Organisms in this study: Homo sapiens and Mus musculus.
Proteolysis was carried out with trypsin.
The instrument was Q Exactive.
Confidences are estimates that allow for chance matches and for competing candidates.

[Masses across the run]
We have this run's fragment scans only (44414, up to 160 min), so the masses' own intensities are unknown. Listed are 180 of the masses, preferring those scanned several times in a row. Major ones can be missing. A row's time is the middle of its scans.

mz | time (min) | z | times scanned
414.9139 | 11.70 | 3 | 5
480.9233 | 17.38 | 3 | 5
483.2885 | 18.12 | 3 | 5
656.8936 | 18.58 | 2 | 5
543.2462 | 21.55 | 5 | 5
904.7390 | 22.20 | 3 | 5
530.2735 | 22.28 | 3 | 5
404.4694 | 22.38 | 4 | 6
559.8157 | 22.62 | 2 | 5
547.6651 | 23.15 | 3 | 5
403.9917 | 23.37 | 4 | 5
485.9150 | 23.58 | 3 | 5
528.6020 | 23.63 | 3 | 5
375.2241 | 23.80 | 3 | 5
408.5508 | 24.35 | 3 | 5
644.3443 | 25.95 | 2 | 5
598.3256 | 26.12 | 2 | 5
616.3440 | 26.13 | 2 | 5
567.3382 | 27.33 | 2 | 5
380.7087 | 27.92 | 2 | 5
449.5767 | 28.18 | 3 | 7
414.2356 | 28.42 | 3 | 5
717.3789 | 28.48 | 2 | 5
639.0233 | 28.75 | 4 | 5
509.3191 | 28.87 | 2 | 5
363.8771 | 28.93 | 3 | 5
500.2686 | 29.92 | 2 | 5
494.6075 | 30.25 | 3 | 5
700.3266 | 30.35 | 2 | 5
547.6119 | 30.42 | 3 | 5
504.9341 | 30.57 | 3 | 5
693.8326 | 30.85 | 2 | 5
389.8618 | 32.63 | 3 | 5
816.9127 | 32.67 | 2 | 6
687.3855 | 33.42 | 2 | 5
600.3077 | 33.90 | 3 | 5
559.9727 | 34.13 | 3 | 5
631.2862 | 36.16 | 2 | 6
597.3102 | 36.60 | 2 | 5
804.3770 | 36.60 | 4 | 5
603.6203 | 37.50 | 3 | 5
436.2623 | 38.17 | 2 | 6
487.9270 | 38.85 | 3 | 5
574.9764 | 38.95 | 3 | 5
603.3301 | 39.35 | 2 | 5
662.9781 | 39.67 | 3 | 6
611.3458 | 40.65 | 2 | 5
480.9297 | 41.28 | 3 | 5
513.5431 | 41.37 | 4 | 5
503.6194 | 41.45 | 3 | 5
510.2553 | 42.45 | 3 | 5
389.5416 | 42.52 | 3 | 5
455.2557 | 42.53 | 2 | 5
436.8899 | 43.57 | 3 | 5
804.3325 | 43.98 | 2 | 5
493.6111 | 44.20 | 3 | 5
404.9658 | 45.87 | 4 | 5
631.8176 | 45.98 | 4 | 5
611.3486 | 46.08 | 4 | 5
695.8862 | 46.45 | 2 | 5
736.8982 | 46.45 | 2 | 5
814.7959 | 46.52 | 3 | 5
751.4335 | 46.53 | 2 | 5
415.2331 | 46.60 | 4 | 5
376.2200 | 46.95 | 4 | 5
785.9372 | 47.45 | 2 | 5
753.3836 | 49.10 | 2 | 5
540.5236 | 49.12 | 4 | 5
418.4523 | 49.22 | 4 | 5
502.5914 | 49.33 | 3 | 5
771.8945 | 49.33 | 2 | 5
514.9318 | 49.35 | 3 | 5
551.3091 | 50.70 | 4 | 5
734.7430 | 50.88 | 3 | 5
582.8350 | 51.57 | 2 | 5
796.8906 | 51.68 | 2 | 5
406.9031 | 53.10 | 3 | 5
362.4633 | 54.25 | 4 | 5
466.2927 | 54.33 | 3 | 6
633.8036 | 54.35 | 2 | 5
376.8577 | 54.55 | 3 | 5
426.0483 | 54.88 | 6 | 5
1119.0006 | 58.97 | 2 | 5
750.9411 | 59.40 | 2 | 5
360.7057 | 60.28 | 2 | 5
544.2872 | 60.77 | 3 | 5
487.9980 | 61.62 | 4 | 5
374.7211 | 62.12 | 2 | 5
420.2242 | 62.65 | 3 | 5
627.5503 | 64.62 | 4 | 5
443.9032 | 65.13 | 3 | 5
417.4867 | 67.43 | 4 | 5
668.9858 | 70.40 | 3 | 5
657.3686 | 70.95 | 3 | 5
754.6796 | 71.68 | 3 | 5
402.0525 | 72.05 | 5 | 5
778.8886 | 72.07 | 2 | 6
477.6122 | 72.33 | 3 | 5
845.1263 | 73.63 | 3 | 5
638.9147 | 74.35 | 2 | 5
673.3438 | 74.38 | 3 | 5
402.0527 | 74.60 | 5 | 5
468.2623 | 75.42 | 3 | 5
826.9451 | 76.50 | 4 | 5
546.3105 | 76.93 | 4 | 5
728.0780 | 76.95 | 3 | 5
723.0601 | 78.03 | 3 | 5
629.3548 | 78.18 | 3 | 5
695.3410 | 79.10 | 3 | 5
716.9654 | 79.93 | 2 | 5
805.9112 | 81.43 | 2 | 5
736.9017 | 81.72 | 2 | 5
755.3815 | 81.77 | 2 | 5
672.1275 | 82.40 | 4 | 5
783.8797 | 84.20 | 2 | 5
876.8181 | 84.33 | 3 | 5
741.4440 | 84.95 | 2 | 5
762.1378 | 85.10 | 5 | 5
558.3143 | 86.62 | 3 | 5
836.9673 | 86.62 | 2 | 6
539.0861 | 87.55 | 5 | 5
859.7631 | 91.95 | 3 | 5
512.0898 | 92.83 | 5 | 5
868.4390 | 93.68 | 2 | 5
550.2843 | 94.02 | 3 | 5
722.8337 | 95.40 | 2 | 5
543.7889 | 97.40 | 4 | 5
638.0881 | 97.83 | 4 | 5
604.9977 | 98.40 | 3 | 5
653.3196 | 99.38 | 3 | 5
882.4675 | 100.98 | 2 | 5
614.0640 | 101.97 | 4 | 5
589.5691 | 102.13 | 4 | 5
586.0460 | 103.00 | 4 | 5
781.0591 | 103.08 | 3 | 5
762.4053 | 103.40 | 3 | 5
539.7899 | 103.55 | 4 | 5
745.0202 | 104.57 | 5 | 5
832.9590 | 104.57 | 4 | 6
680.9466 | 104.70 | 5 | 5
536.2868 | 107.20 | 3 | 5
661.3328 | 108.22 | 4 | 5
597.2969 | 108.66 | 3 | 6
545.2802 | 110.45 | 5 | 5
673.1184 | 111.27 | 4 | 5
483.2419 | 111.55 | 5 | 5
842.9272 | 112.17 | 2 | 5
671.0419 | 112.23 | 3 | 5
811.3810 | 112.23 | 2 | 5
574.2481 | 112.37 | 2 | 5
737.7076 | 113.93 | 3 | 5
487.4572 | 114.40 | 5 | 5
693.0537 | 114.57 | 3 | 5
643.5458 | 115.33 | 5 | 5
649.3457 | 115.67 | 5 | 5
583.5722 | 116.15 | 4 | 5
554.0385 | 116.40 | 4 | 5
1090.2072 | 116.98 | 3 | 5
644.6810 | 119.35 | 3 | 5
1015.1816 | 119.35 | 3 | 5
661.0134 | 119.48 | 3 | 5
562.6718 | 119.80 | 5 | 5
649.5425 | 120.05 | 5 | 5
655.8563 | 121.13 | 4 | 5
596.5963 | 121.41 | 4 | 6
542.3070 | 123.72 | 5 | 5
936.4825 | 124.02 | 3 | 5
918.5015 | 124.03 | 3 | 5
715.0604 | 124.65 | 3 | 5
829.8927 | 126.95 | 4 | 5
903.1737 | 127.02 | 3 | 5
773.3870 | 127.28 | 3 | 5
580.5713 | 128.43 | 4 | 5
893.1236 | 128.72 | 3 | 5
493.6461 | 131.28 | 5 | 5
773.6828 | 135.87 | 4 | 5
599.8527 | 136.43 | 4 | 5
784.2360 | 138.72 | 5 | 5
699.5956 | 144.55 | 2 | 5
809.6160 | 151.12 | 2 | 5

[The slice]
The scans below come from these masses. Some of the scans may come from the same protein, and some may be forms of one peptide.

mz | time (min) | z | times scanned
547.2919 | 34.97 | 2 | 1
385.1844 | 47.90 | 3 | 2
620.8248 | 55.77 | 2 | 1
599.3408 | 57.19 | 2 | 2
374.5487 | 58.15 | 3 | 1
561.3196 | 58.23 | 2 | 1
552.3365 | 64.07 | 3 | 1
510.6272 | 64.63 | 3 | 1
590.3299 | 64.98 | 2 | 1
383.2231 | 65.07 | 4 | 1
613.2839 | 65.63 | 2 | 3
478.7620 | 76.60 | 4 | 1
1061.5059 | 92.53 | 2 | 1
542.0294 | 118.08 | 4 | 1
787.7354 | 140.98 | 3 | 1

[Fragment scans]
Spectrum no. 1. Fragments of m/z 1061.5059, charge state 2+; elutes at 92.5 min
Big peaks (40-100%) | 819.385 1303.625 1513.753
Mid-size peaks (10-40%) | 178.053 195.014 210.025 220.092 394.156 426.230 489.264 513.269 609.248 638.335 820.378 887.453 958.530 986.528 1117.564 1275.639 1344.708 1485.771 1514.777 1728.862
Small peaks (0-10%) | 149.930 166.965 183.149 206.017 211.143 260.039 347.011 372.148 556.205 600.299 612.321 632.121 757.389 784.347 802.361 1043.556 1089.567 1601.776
Peak identities: PI-CO internal at 183.15, PI internal at 211.14, y2 at 220.09, y4 at 394.16, PISQS internal at 513.27, b5 at 600.30, y6 at 609.25, b14 2+ at 757.39, y8-NH3 at 802.36, y8 at 819.39, b8 at 887.45, a9 at 958.53, b9 at 986.53, a10 at 1089.57, b10 at 1117.56, a12 at 1275.64, b12 at 1303.63, a14 at 1485.77, b14 at 1513.75, b16 at 1728.86
Suggested sequence: TLNDRSSIVMGEPISQSSSN
Confidence in the match: 90%
Protein: Polyribonucleotide nucleotidyltransferase 1, mitochondrial (PNPT1, Q8TCS8)

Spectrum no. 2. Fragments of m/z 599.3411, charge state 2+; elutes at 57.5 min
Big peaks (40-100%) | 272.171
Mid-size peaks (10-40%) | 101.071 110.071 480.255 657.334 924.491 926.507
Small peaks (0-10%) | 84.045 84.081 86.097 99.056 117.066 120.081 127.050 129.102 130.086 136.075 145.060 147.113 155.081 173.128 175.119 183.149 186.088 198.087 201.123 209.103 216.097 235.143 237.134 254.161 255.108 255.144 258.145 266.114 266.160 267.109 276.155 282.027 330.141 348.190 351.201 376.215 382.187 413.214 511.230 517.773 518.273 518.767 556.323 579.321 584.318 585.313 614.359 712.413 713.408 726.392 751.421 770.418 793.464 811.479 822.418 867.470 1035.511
Peak identities: immonium K-NH3 at 84.08, immonium L/I at 86.10, immonium H at 110.07, immonium F at 120.08, a2 at 173.13, y1 at 175.12, b2 at 201.12, VH internal at 237.13, y2-H2O at 254.16, y2-NH3 at 255.14, HK internal at 266.16, y2 at 272.17, b3 at 348.19, y6 2+ at 376.22, HKVD internal at 480.26, a5 at 556.32, b5 at 584.32, y5 at 614.36, b6 at 712.41, y6 at 751.42, b7-H2O at 793.46, b7 at 811.48, b8 at 926.51
Suggested sequence: SLFVHKVDPR
Confidence in the match: 99%
Protein: Protein NipSnap homolog 1 (NIPSNAP1, Q9BPW8)
Probably co-isolated: GSQGPLPFHEK, 2+, precursor 598.81. Ions: b2 at 145.06, y1 at 147.11, y2 at 276.16, b4 at 330.14, y3 at 413.21, y5 at 657.33, y6 at 770.42, y7 at 867.47, y8 at 924.49

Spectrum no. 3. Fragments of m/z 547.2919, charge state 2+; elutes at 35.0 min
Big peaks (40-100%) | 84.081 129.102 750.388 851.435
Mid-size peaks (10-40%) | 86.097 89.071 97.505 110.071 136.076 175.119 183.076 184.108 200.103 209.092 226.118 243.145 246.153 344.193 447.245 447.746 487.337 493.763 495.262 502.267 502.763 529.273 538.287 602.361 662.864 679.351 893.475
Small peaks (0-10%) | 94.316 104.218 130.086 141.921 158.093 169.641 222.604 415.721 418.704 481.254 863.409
Peak identities: immonium K-NH3 at 84.08, y1-NH3 at 158.09, y1 at 175.12, b2-NH3 at 226.12, b2 at 243.15, b3 at 344.19, prec-H2O 2+ at 538.29, y6 at 679.35, y7 at 750.39, y8 at 851.44
Suggested sequence: NKTAFSNVGR
Confidence in the match: 90%
Protein: Translation initiation factor IF-3, mitochondrial (MTIF3, Q9H2K0)

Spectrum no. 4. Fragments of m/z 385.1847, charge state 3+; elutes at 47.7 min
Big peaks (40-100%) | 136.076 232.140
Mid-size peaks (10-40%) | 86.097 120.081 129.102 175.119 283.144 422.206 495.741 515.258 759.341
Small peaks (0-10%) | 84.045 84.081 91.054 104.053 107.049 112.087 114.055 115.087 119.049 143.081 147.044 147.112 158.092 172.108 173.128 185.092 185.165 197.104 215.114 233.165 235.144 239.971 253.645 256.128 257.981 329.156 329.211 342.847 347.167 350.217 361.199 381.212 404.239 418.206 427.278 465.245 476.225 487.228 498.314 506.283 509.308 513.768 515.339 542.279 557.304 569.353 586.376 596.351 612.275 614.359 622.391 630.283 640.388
Peak identities: immonium R-NH3 at 112.09, immonium F at 120.08, immonium Y at 136.08, y1-NH3 at 158.09, y1 at 175.12, y2-NH3 at 215.11, y2 at 232.14, a2 at 283.14, y3-H2O at 329.16, y3 at 347.17, FGR internal at 361.20, y4 at 418.21, y8 2+ at 422.21, FGRD internal at 476.23, y9-NH3 2+ at 487.23, y9 2+ at 495.74, y5 at 515.26, y6-H2O at 612.28, y6 at 630.28
Suggested sequence: YFGRDPADGR
Confidence in the match: 99%
Protein: Polyribonucleotide nucleotidyltransferase 1, mitochondrial (PNPT1, Q8TCS8)

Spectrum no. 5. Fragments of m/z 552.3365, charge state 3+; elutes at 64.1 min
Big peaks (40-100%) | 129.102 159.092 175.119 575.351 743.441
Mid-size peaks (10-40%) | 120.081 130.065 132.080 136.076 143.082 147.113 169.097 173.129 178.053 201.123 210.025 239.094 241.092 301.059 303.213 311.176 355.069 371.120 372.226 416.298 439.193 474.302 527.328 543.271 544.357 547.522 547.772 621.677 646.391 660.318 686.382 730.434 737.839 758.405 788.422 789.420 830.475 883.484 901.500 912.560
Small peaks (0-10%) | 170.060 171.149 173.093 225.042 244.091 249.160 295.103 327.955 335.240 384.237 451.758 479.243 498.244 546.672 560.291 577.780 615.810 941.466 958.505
Peak identities: a2 at 173.13, y1 at 175.12, b2 at 201.12, y7 2+ at 372.23, y4 at 474.30, y5 at 575.35, y6 at 646.39, y7 at 743.44, y8 at 830.48, b8 at 912.56
Suggested sequence: LSRKVLQSPATTVVR
Confidence in the match: 99%
Protein: Polyribonucleotide nucleotidyltransferase 1, mitochondrial (PNPT1, Q8TCS8)
Probably co-isolated: LRNKSNEDQSMGNWQIKR, 4+, precursor 551.78. Ions: y2 at 303.21, b3 at 384.24, y3 at 416.30, y4 at 544.36, y5 at 730.43, y7 at 901.50

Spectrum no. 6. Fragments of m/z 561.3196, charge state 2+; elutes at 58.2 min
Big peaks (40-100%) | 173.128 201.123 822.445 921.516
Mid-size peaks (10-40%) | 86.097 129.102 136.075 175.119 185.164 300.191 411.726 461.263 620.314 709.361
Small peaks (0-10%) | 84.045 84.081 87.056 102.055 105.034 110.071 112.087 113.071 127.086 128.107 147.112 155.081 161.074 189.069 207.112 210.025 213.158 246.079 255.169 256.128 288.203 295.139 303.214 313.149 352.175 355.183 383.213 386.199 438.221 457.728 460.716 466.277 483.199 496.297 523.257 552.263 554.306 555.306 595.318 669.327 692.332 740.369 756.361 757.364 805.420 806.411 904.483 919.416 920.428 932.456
Peak identities: immonium E-H2O at 84.05, immonium K-NH3 at 84.08, immonium L/I at 86.10, immonium N at 87.06, immonium E at 102.06, immonium R-NH3 at 112.09, immonium Y at 136.08, a2 at 173.13, y1 at 175.12, IV-CO internal at 185.16, b2 at 201.12, IV internal at 213.16, b3 at 300.19, y2 at 303.21, y5 2+ at 355.18, y6 2+ at 411.73, y7 2+ at 461.26, y3 at 466.28, y4 at 595.32, y5-NH3 at 692.33, y5 at 709.36, y6-NH3 at 805.42, y6 at 822.45, y7-NH3 at 904.48, y7 at 921.52
Suggested sequence: SIVLNEYKR
Confidence in the match: 99%
Protein: Polyribonucleotide nucleotidyltransferase 1, mitochondrial (PNPT1, Q8TCS8)

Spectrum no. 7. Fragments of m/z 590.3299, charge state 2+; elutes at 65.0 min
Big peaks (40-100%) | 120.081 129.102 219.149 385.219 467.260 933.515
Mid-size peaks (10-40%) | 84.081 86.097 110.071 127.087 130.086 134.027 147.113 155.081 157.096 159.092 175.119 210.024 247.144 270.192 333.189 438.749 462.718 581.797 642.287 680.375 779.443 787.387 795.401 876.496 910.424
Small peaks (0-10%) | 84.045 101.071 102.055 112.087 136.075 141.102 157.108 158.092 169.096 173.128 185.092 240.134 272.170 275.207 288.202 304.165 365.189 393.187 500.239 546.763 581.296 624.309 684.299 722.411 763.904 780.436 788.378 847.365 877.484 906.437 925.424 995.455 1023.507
Peak identities: immonium K-NH3 at 84.08, immonium L/I at 86.10, immonium F at 120.08, GP-CO internal at 127.09, y1-H2O at 129.10, y1-NH3 at 130.09, immonium Y at 136.08, y1 at 147.11, GP internal at 155.08, VG internal at 157.10, a2 at 219.15, b2 at 247.14, y2 at 275.21, b3 at 304.17, y8 2+ at 438.75, y9 2+ at 467.26, y6 at 722.41, y7 at 779.44, y8 at 876.50, y9 at 933.52
Suggested sequence: FVGPGGYNLKK
Confidence in the match: 99%
Protein: Polyribonucleotide nucleotidyltransferase 1, mitochondrial (PNPT1, Q8TCS8)

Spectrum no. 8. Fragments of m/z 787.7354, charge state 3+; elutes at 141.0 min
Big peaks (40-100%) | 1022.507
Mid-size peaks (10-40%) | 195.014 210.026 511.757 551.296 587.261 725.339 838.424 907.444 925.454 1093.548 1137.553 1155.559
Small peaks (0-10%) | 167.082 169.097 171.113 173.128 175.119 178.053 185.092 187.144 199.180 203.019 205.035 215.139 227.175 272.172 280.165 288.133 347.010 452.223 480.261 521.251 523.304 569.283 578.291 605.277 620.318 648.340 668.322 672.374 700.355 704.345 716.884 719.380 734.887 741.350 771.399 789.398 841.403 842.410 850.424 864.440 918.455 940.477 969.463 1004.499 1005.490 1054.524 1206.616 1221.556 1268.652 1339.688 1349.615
Peak identities: PS-H2O internal at 167.08, b2 at 169.10, LG internal at 171.11, y1 at 175.12, PS internal at 185.09, TL-CO internal at 187.14, TL internal at 215.14, b4 at 452.22, PPWV internal at 480.26, y10 2+ at 511.76, a5 at 523.30, b5 at 551.30, PAMGFT internal at 605.28, b6 at 648.34, y6 at 668.32, b7 at 719.38, y7 at 725.34, y8 at 838.42, b8 at 850.42, b9 at 907.44, y9 at 925.45, y10-H2O at 1004.50, y10-NH3 at 1005.49, y10 at 1022.51, b10 at 1054.52, y11 at 1093.55, b11-H2O at 1137.55, b11 at 1155.56, y12 at 1206.62, b12 at 1268.65, b13 at 1339.69
Suggested sequence: APPWVPAMGFTLAPSLGCFVGSR
Confidence in the match: 98%
Protein: Translocator protein (TSPO, P30536)

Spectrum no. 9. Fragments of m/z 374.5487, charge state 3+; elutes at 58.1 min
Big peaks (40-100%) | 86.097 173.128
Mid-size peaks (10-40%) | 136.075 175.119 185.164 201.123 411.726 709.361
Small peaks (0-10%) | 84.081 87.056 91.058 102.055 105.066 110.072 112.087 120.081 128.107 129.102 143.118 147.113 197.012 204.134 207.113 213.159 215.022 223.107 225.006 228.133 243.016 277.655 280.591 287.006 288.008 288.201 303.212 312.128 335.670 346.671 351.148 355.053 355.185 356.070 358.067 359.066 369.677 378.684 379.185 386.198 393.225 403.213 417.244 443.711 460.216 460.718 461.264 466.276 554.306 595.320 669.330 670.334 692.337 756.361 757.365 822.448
The same neutral mass as scan 6, in a different charge state and at about the same time. Recurring here: that scan's y2, y3, y4, y5, y5 2+, y6, y6 2+ and y7 2+.
Peak identities: immonium K-NH3 at 84.08, immonium L/I at 86.10, immonium N at 87.06, immonium E at 102.06, immonium R-NH3 at 112.09, immonium Y at 136.08, a2 at 173.13, y1 at 175.12, IV-CO internal at 185.16, b2 at 201.12, IV internal at 213.16, LN internal at 228.13, y2 at 303.21, y5-NH3 2+ at 346.67, y5 2+ at 355.19, y6-NH3 2+ at 403.21, y6 2+ at 411.73, y7 2+ at 461.26, y3 at 466.28, y4 at 595.32, y5-NH3 at 692.34, y5 at 709.36, y6 at 822.45
Suggested sequence: SIVLNEYKR
Confidence in the match: 99%
Protein: Polyribonucleotide nucleotidyltransferase 1, mitochondrial (PNPT1, Q8TCS8)
Probably co-isolated: SLYSDHELR, 3+, precursor 373.85. Ions: y2 at 288.20, y3 at 417.24, y4 at 554.31, y5 at 669.33, y6 at 756.36

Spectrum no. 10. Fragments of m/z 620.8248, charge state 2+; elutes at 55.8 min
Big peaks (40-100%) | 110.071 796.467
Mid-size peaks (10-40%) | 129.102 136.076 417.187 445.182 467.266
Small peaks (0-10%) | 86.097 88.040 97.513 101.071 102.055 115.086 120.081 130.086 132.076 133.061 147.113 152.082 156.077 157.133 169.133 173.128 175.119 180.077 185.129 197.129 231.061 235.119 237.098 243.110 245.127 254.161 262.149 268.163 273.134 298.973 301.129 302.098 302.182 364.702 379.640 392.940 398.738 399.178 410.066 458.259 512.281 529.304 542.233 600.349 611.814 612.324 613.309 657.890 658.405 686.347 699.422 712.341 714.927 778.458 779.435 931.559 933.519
Peak identities: immonium L/I at 86.10, immonium H at 110.07, immonium Y at 136.08, PV-CO internal at 169.13, y1 at 175.12, PV internal at 197.13, HP internal at 235.12, y2-NH3 at 245.13, y2 at 262.15, PVA internal at 268.16, YH-CO internal at 273.13, YH internal at 301.13, y8 2+ at 398.74, a4 at 417.19, b4 at 445.18, y9-H2O 2+ at 458.26, y9 2+ at 467.27, y5-NH3 at 512.28, y5 at 529.30, b5 at 542.23, y6 at 600.35, prec-H2O 2+ at 611.81, y7 at 699.42, b7 at 712.34, y8-H2O at 778.46, y8-NH3 at 779.44, y8 at 796.47, y9 at 933.52
Suggested sequence: SGYHPVAPLGSR
Confidence in the match: 99%
Protein: tRNA N(3)-cytidine methyltransferase METTL8, mitochondrial (METTL8, Q9H825)

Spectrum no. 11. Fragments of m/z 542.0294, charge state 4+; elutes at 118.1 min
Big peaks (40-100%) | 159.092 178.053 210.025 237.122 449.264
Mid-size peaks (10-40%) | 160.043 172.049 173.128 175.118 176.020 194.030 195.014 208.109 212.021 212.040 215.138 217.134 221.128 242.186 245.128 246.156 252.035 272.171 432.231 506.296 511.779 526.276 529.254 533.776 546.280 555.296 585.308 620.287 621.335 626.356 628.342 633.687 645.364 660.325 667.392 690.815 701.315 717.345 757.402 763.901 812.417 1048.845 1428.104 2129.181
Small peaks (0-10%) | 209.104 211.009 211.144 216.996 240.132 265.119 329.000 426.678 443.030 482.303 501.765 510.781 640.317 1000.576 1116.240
Peak identities: immonium W at 159.09, y1 at 175.12, y3-NH3 2+ at 208.11, a2 at 237.12, y2 at 246.16, b2 at 265.12, y3 at 432.23, b4 at 506.30, b9 2+ at 510.78, y4-NH3 at 529.25, y4 at 546.28, y5 at 660.33, y6 at 717.35
Suggested sequence: TYKLKPGTMIEWGNNWAR
Confidence in the match: 99%
Protein: Protein NipSnap homolog 1 (NIPSNAP1, Q9BPW8)

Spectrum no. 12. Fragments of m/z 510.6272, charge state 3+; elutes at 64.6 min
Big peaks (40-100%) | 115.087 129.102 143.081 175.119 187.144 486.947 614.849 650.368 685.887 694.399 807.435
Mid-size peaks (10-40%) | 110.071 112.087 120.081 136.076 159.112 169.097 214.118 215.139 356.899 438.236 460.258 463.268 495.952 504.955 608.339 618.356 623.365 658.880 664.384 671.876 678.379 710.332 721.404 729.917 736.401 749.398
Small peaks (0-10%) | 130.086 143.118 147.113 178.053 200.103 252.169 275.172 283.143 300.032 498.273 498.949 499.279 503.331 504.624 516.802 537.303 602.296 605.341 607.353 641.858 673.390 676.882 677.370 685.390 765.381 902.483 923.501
Peak identities: immonium R-NH3 at 112.09, a2 at 115.09, immonium Y at 136.08, b2 at 143.08, y1 at 175.12, AAG internal at 200.10, b3 at 214.12, y7 2+ at 460.26, y12 3+ at 463.27, y13 3+ at 486.95, b6 at 498.27, prec-H2O 3+ at 504.62, prec-NH3 3+ at 504.96, y8 2+ at 516.80, y10-NH3 2+ at 614.85, y10 2+ at 623.37, y11-NH3 2+ at 650.37, y11 2+ at 658.88, b13 2+ at 678.38, y12-H2O 2+ at 685.39, y12-NH3 2+ at 685.89, y12 2+ at 694.40, y5 at 721.40, y13 2+ at 729.92, y7-NH3 at 902.48, b10 at 923.50
Suggested sequence: AAAAGRIPTNYLRR
Confidence in the match: 99%
Protein: Polyribonucleotide nucleotidyltransferase 1, mitochondrial (PNPT1, Q8TCS8)
Probably co-isolated: TIAQAVYGAK, 2+, precursor 511.29. Ions: y1 at 147.11, b2 at 215.14, y3 at 275.17, y4 at 438.24, y5 at 537.30, y6 at 608.34, y7 at 736.40, y8 at 807.44

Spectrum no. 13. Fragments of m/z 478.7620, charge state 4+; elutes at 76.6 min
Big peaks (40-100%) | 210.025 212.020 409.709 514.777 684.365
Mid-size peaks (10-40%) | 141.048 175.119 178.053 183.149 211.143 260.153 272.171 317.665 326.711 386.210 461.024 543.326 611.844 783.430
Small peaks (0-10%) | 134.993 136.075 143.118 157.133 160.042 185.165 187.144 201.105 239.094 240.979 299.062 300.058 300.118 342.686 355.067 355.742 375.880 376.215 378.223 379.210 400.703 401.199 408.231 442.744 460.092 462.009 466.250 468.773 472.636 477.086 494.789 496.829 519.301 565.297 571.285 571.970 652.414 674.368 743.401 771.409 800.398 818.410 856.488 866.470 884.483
Peak identities: a2 at 143.12, y1 at 175.12, PI-CO internal at 183.15, PI internal at 211.14, y4 2+ at 260.15, PSD internal at 300.12, y5 2+ at 317.67, b6 2+ at 342.69, y7-H2O 2+ at 400.70, y7-NH3 2+ at 401.20, y7 2+ at 409.71, b8 2+ at 442.74, y8 2+ at 466.25, y9 2+ at 514.78, y4 at 519.30, y10 2+ at 565.30, b6 at 684.37, b7 at 783.43, y7-H2O at 800.40, y7 at 818.41, a8 at 856.49, b8-H2O at 866.47, b8 at 884.48
Suggested sequence: IGRIEDVTPIPSDSTRR
Confidence in the match: 99%
Protein: Small ribosomal subunit protein uS11 (RPS14, P62263)

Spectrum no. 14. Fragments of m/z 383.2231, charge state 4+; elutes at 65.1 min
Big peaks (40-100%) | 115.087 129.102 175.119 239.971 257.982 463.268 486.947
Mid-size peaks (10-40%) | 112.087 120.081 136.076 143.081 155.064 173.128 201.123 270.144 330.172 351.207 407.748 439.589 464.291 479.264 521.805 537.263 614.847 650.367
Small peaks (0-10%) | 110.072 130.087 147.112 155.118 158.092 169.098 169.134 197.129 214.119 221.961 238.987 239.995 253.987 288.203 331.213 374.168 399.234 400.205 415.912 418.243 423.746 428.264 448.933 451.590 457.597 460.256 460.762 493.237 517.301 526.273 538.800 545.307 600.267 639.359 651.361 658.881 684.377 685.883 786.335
Same neutral mass as scan 12, in a different charge state and at about the same time. Shared peaks include that scan's b2, b3, y1, y7 2+, y11 2+, y12 3+ and y13 3+.
Peak identities: immonium R-NH3 at 112.09, a2 at 115.09, immonium Y at 136.08, b2 at 143.08, y1-NH3 at 158.09, y1 at 175.12, b3 at 214.12, y10 3+ at 415.91, y11 3+ at 439.59, y7 2+ at 460.26, y12 3+ at 463.27, y13 3+ at 486.95, y10-NH3 2+ at 614.85, y11-NH3 2+ at 650.37, y11 2+ at 658.88, y12-NH3 2+ at 685.88
Suggested sequence: AAAAGRIPTNYLRR
Confidence in the match: 90%
Protein: Polyribonucleotide nucleotidyltransferase 1, mitochondrial (PNPT1, Q8TCS8)

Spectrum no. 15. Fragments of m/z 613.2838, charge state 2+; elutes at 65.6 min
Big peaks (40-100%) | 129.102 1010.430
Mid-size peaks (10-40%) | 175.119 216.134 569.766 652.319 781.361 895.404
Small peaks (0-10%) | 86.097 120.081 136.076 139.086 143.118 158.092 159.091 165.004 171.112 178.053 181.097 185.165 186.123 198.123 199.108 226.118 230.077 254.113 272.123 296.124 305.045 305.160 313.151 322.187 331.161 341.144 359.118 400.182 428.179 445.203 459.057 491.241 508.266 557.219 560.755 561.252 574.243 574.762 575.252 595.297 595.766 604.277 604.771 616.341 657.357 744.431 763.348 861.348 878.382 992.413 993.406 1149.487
Peak identities: immonium F at 120.08, y1-NH3 at 158.09, immonium W at 159.09, y1 at 175.12, b2-H2O at 198.12, b2-NH3 at 199.11, b2 at 216.13, DN internal at 230.08, y2-NH3 at 305.16, b3-H2O at 313.15, y2 at 322.19, b3 at 331.16, DNE internal at 359.12, b4-NH3 at 428.18, b4 at 445.20, y3-NH3 at 491.24, y3 at 508.27, b5-NH3 at 557.22, y9-NH3 2+ at 561.25, y9 2+ at 569.77, b5 at 574.24, y4 at 595.30, prec-H2O 2+ at 604.28, prec-NH3 2+ at 604.77, y5 at 652.32, y6-H2O at 763.35, y6 at 781.36, y7-NH3 at 878.38, y7 at 895.40, y8-H2O at 992.41, y8-NH3 at 993.41, y8 at 1010.43
Suggested sequence: SKDNEGSWFR
Confidence in the match: 99%
Protein: Protein NipSnap homolog 1 (NIPSNAP1, Q9BPW8)

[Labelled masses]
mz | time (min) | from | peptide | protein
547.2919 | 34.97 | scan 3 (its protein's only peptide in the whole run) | NKTAFSNVGR | MTIF3 (rests on one peptide)
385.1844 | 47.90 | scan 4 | YFGRDPADGR | PNPT1
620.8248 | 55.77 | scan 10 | SGYHPVAPLGSR | METTL8
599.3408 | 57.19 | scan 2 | SLFVHKVDPR | NIPSNAP1
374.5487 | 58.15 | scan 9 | SIVLNEYKR | PNPT1
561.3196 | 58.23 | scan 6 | SIVLNEYKR | PNPT1
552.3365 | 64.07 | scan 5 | LSRKVLQSPATTVVR | PNPT1
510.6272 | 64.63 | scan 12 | AAAAGRIPTNYLRR | PNPT1
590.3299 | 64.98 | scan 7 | FVGPGGYNLKK | PNPT1
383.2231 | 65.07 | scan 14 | AAAAGRIPTNYLRR | PNPT1
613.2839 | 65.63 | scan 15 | SKDNEGSWFR | NIPSNAP1
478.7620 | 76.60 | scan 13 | IGRIEDVTPIPSDSTRR | RPS14
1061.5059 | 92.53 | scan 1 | TLNDRSSIVMGEPISQSSSN | PNPT1
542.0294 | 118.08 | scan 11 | TYKLKPGTMIEWGNNWAR | NIPSNAP1
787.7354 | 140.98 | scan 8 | APPWVPAMGFTLAPSLGCFVGSR | TSPO

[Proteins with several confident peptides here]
- Scans 1, 4, 5, 6, 7, 9, 12 and 14: 6 peptides of Polyribonucleotide nucleotidyltransferase 1, mitochondrial (PNPT1, Q8TCS8). These scans cover residues 106-119, 350-358, 620-630, 735-744 and 747-781 of its 783 residues.
- Scans 2, 11 and 15: 3 peptides of Protein NipSnap homolog 1 (NIPSNAP1, Q9BPW8). These scans cover residues 36-55 and 189-206 of its 284 residues.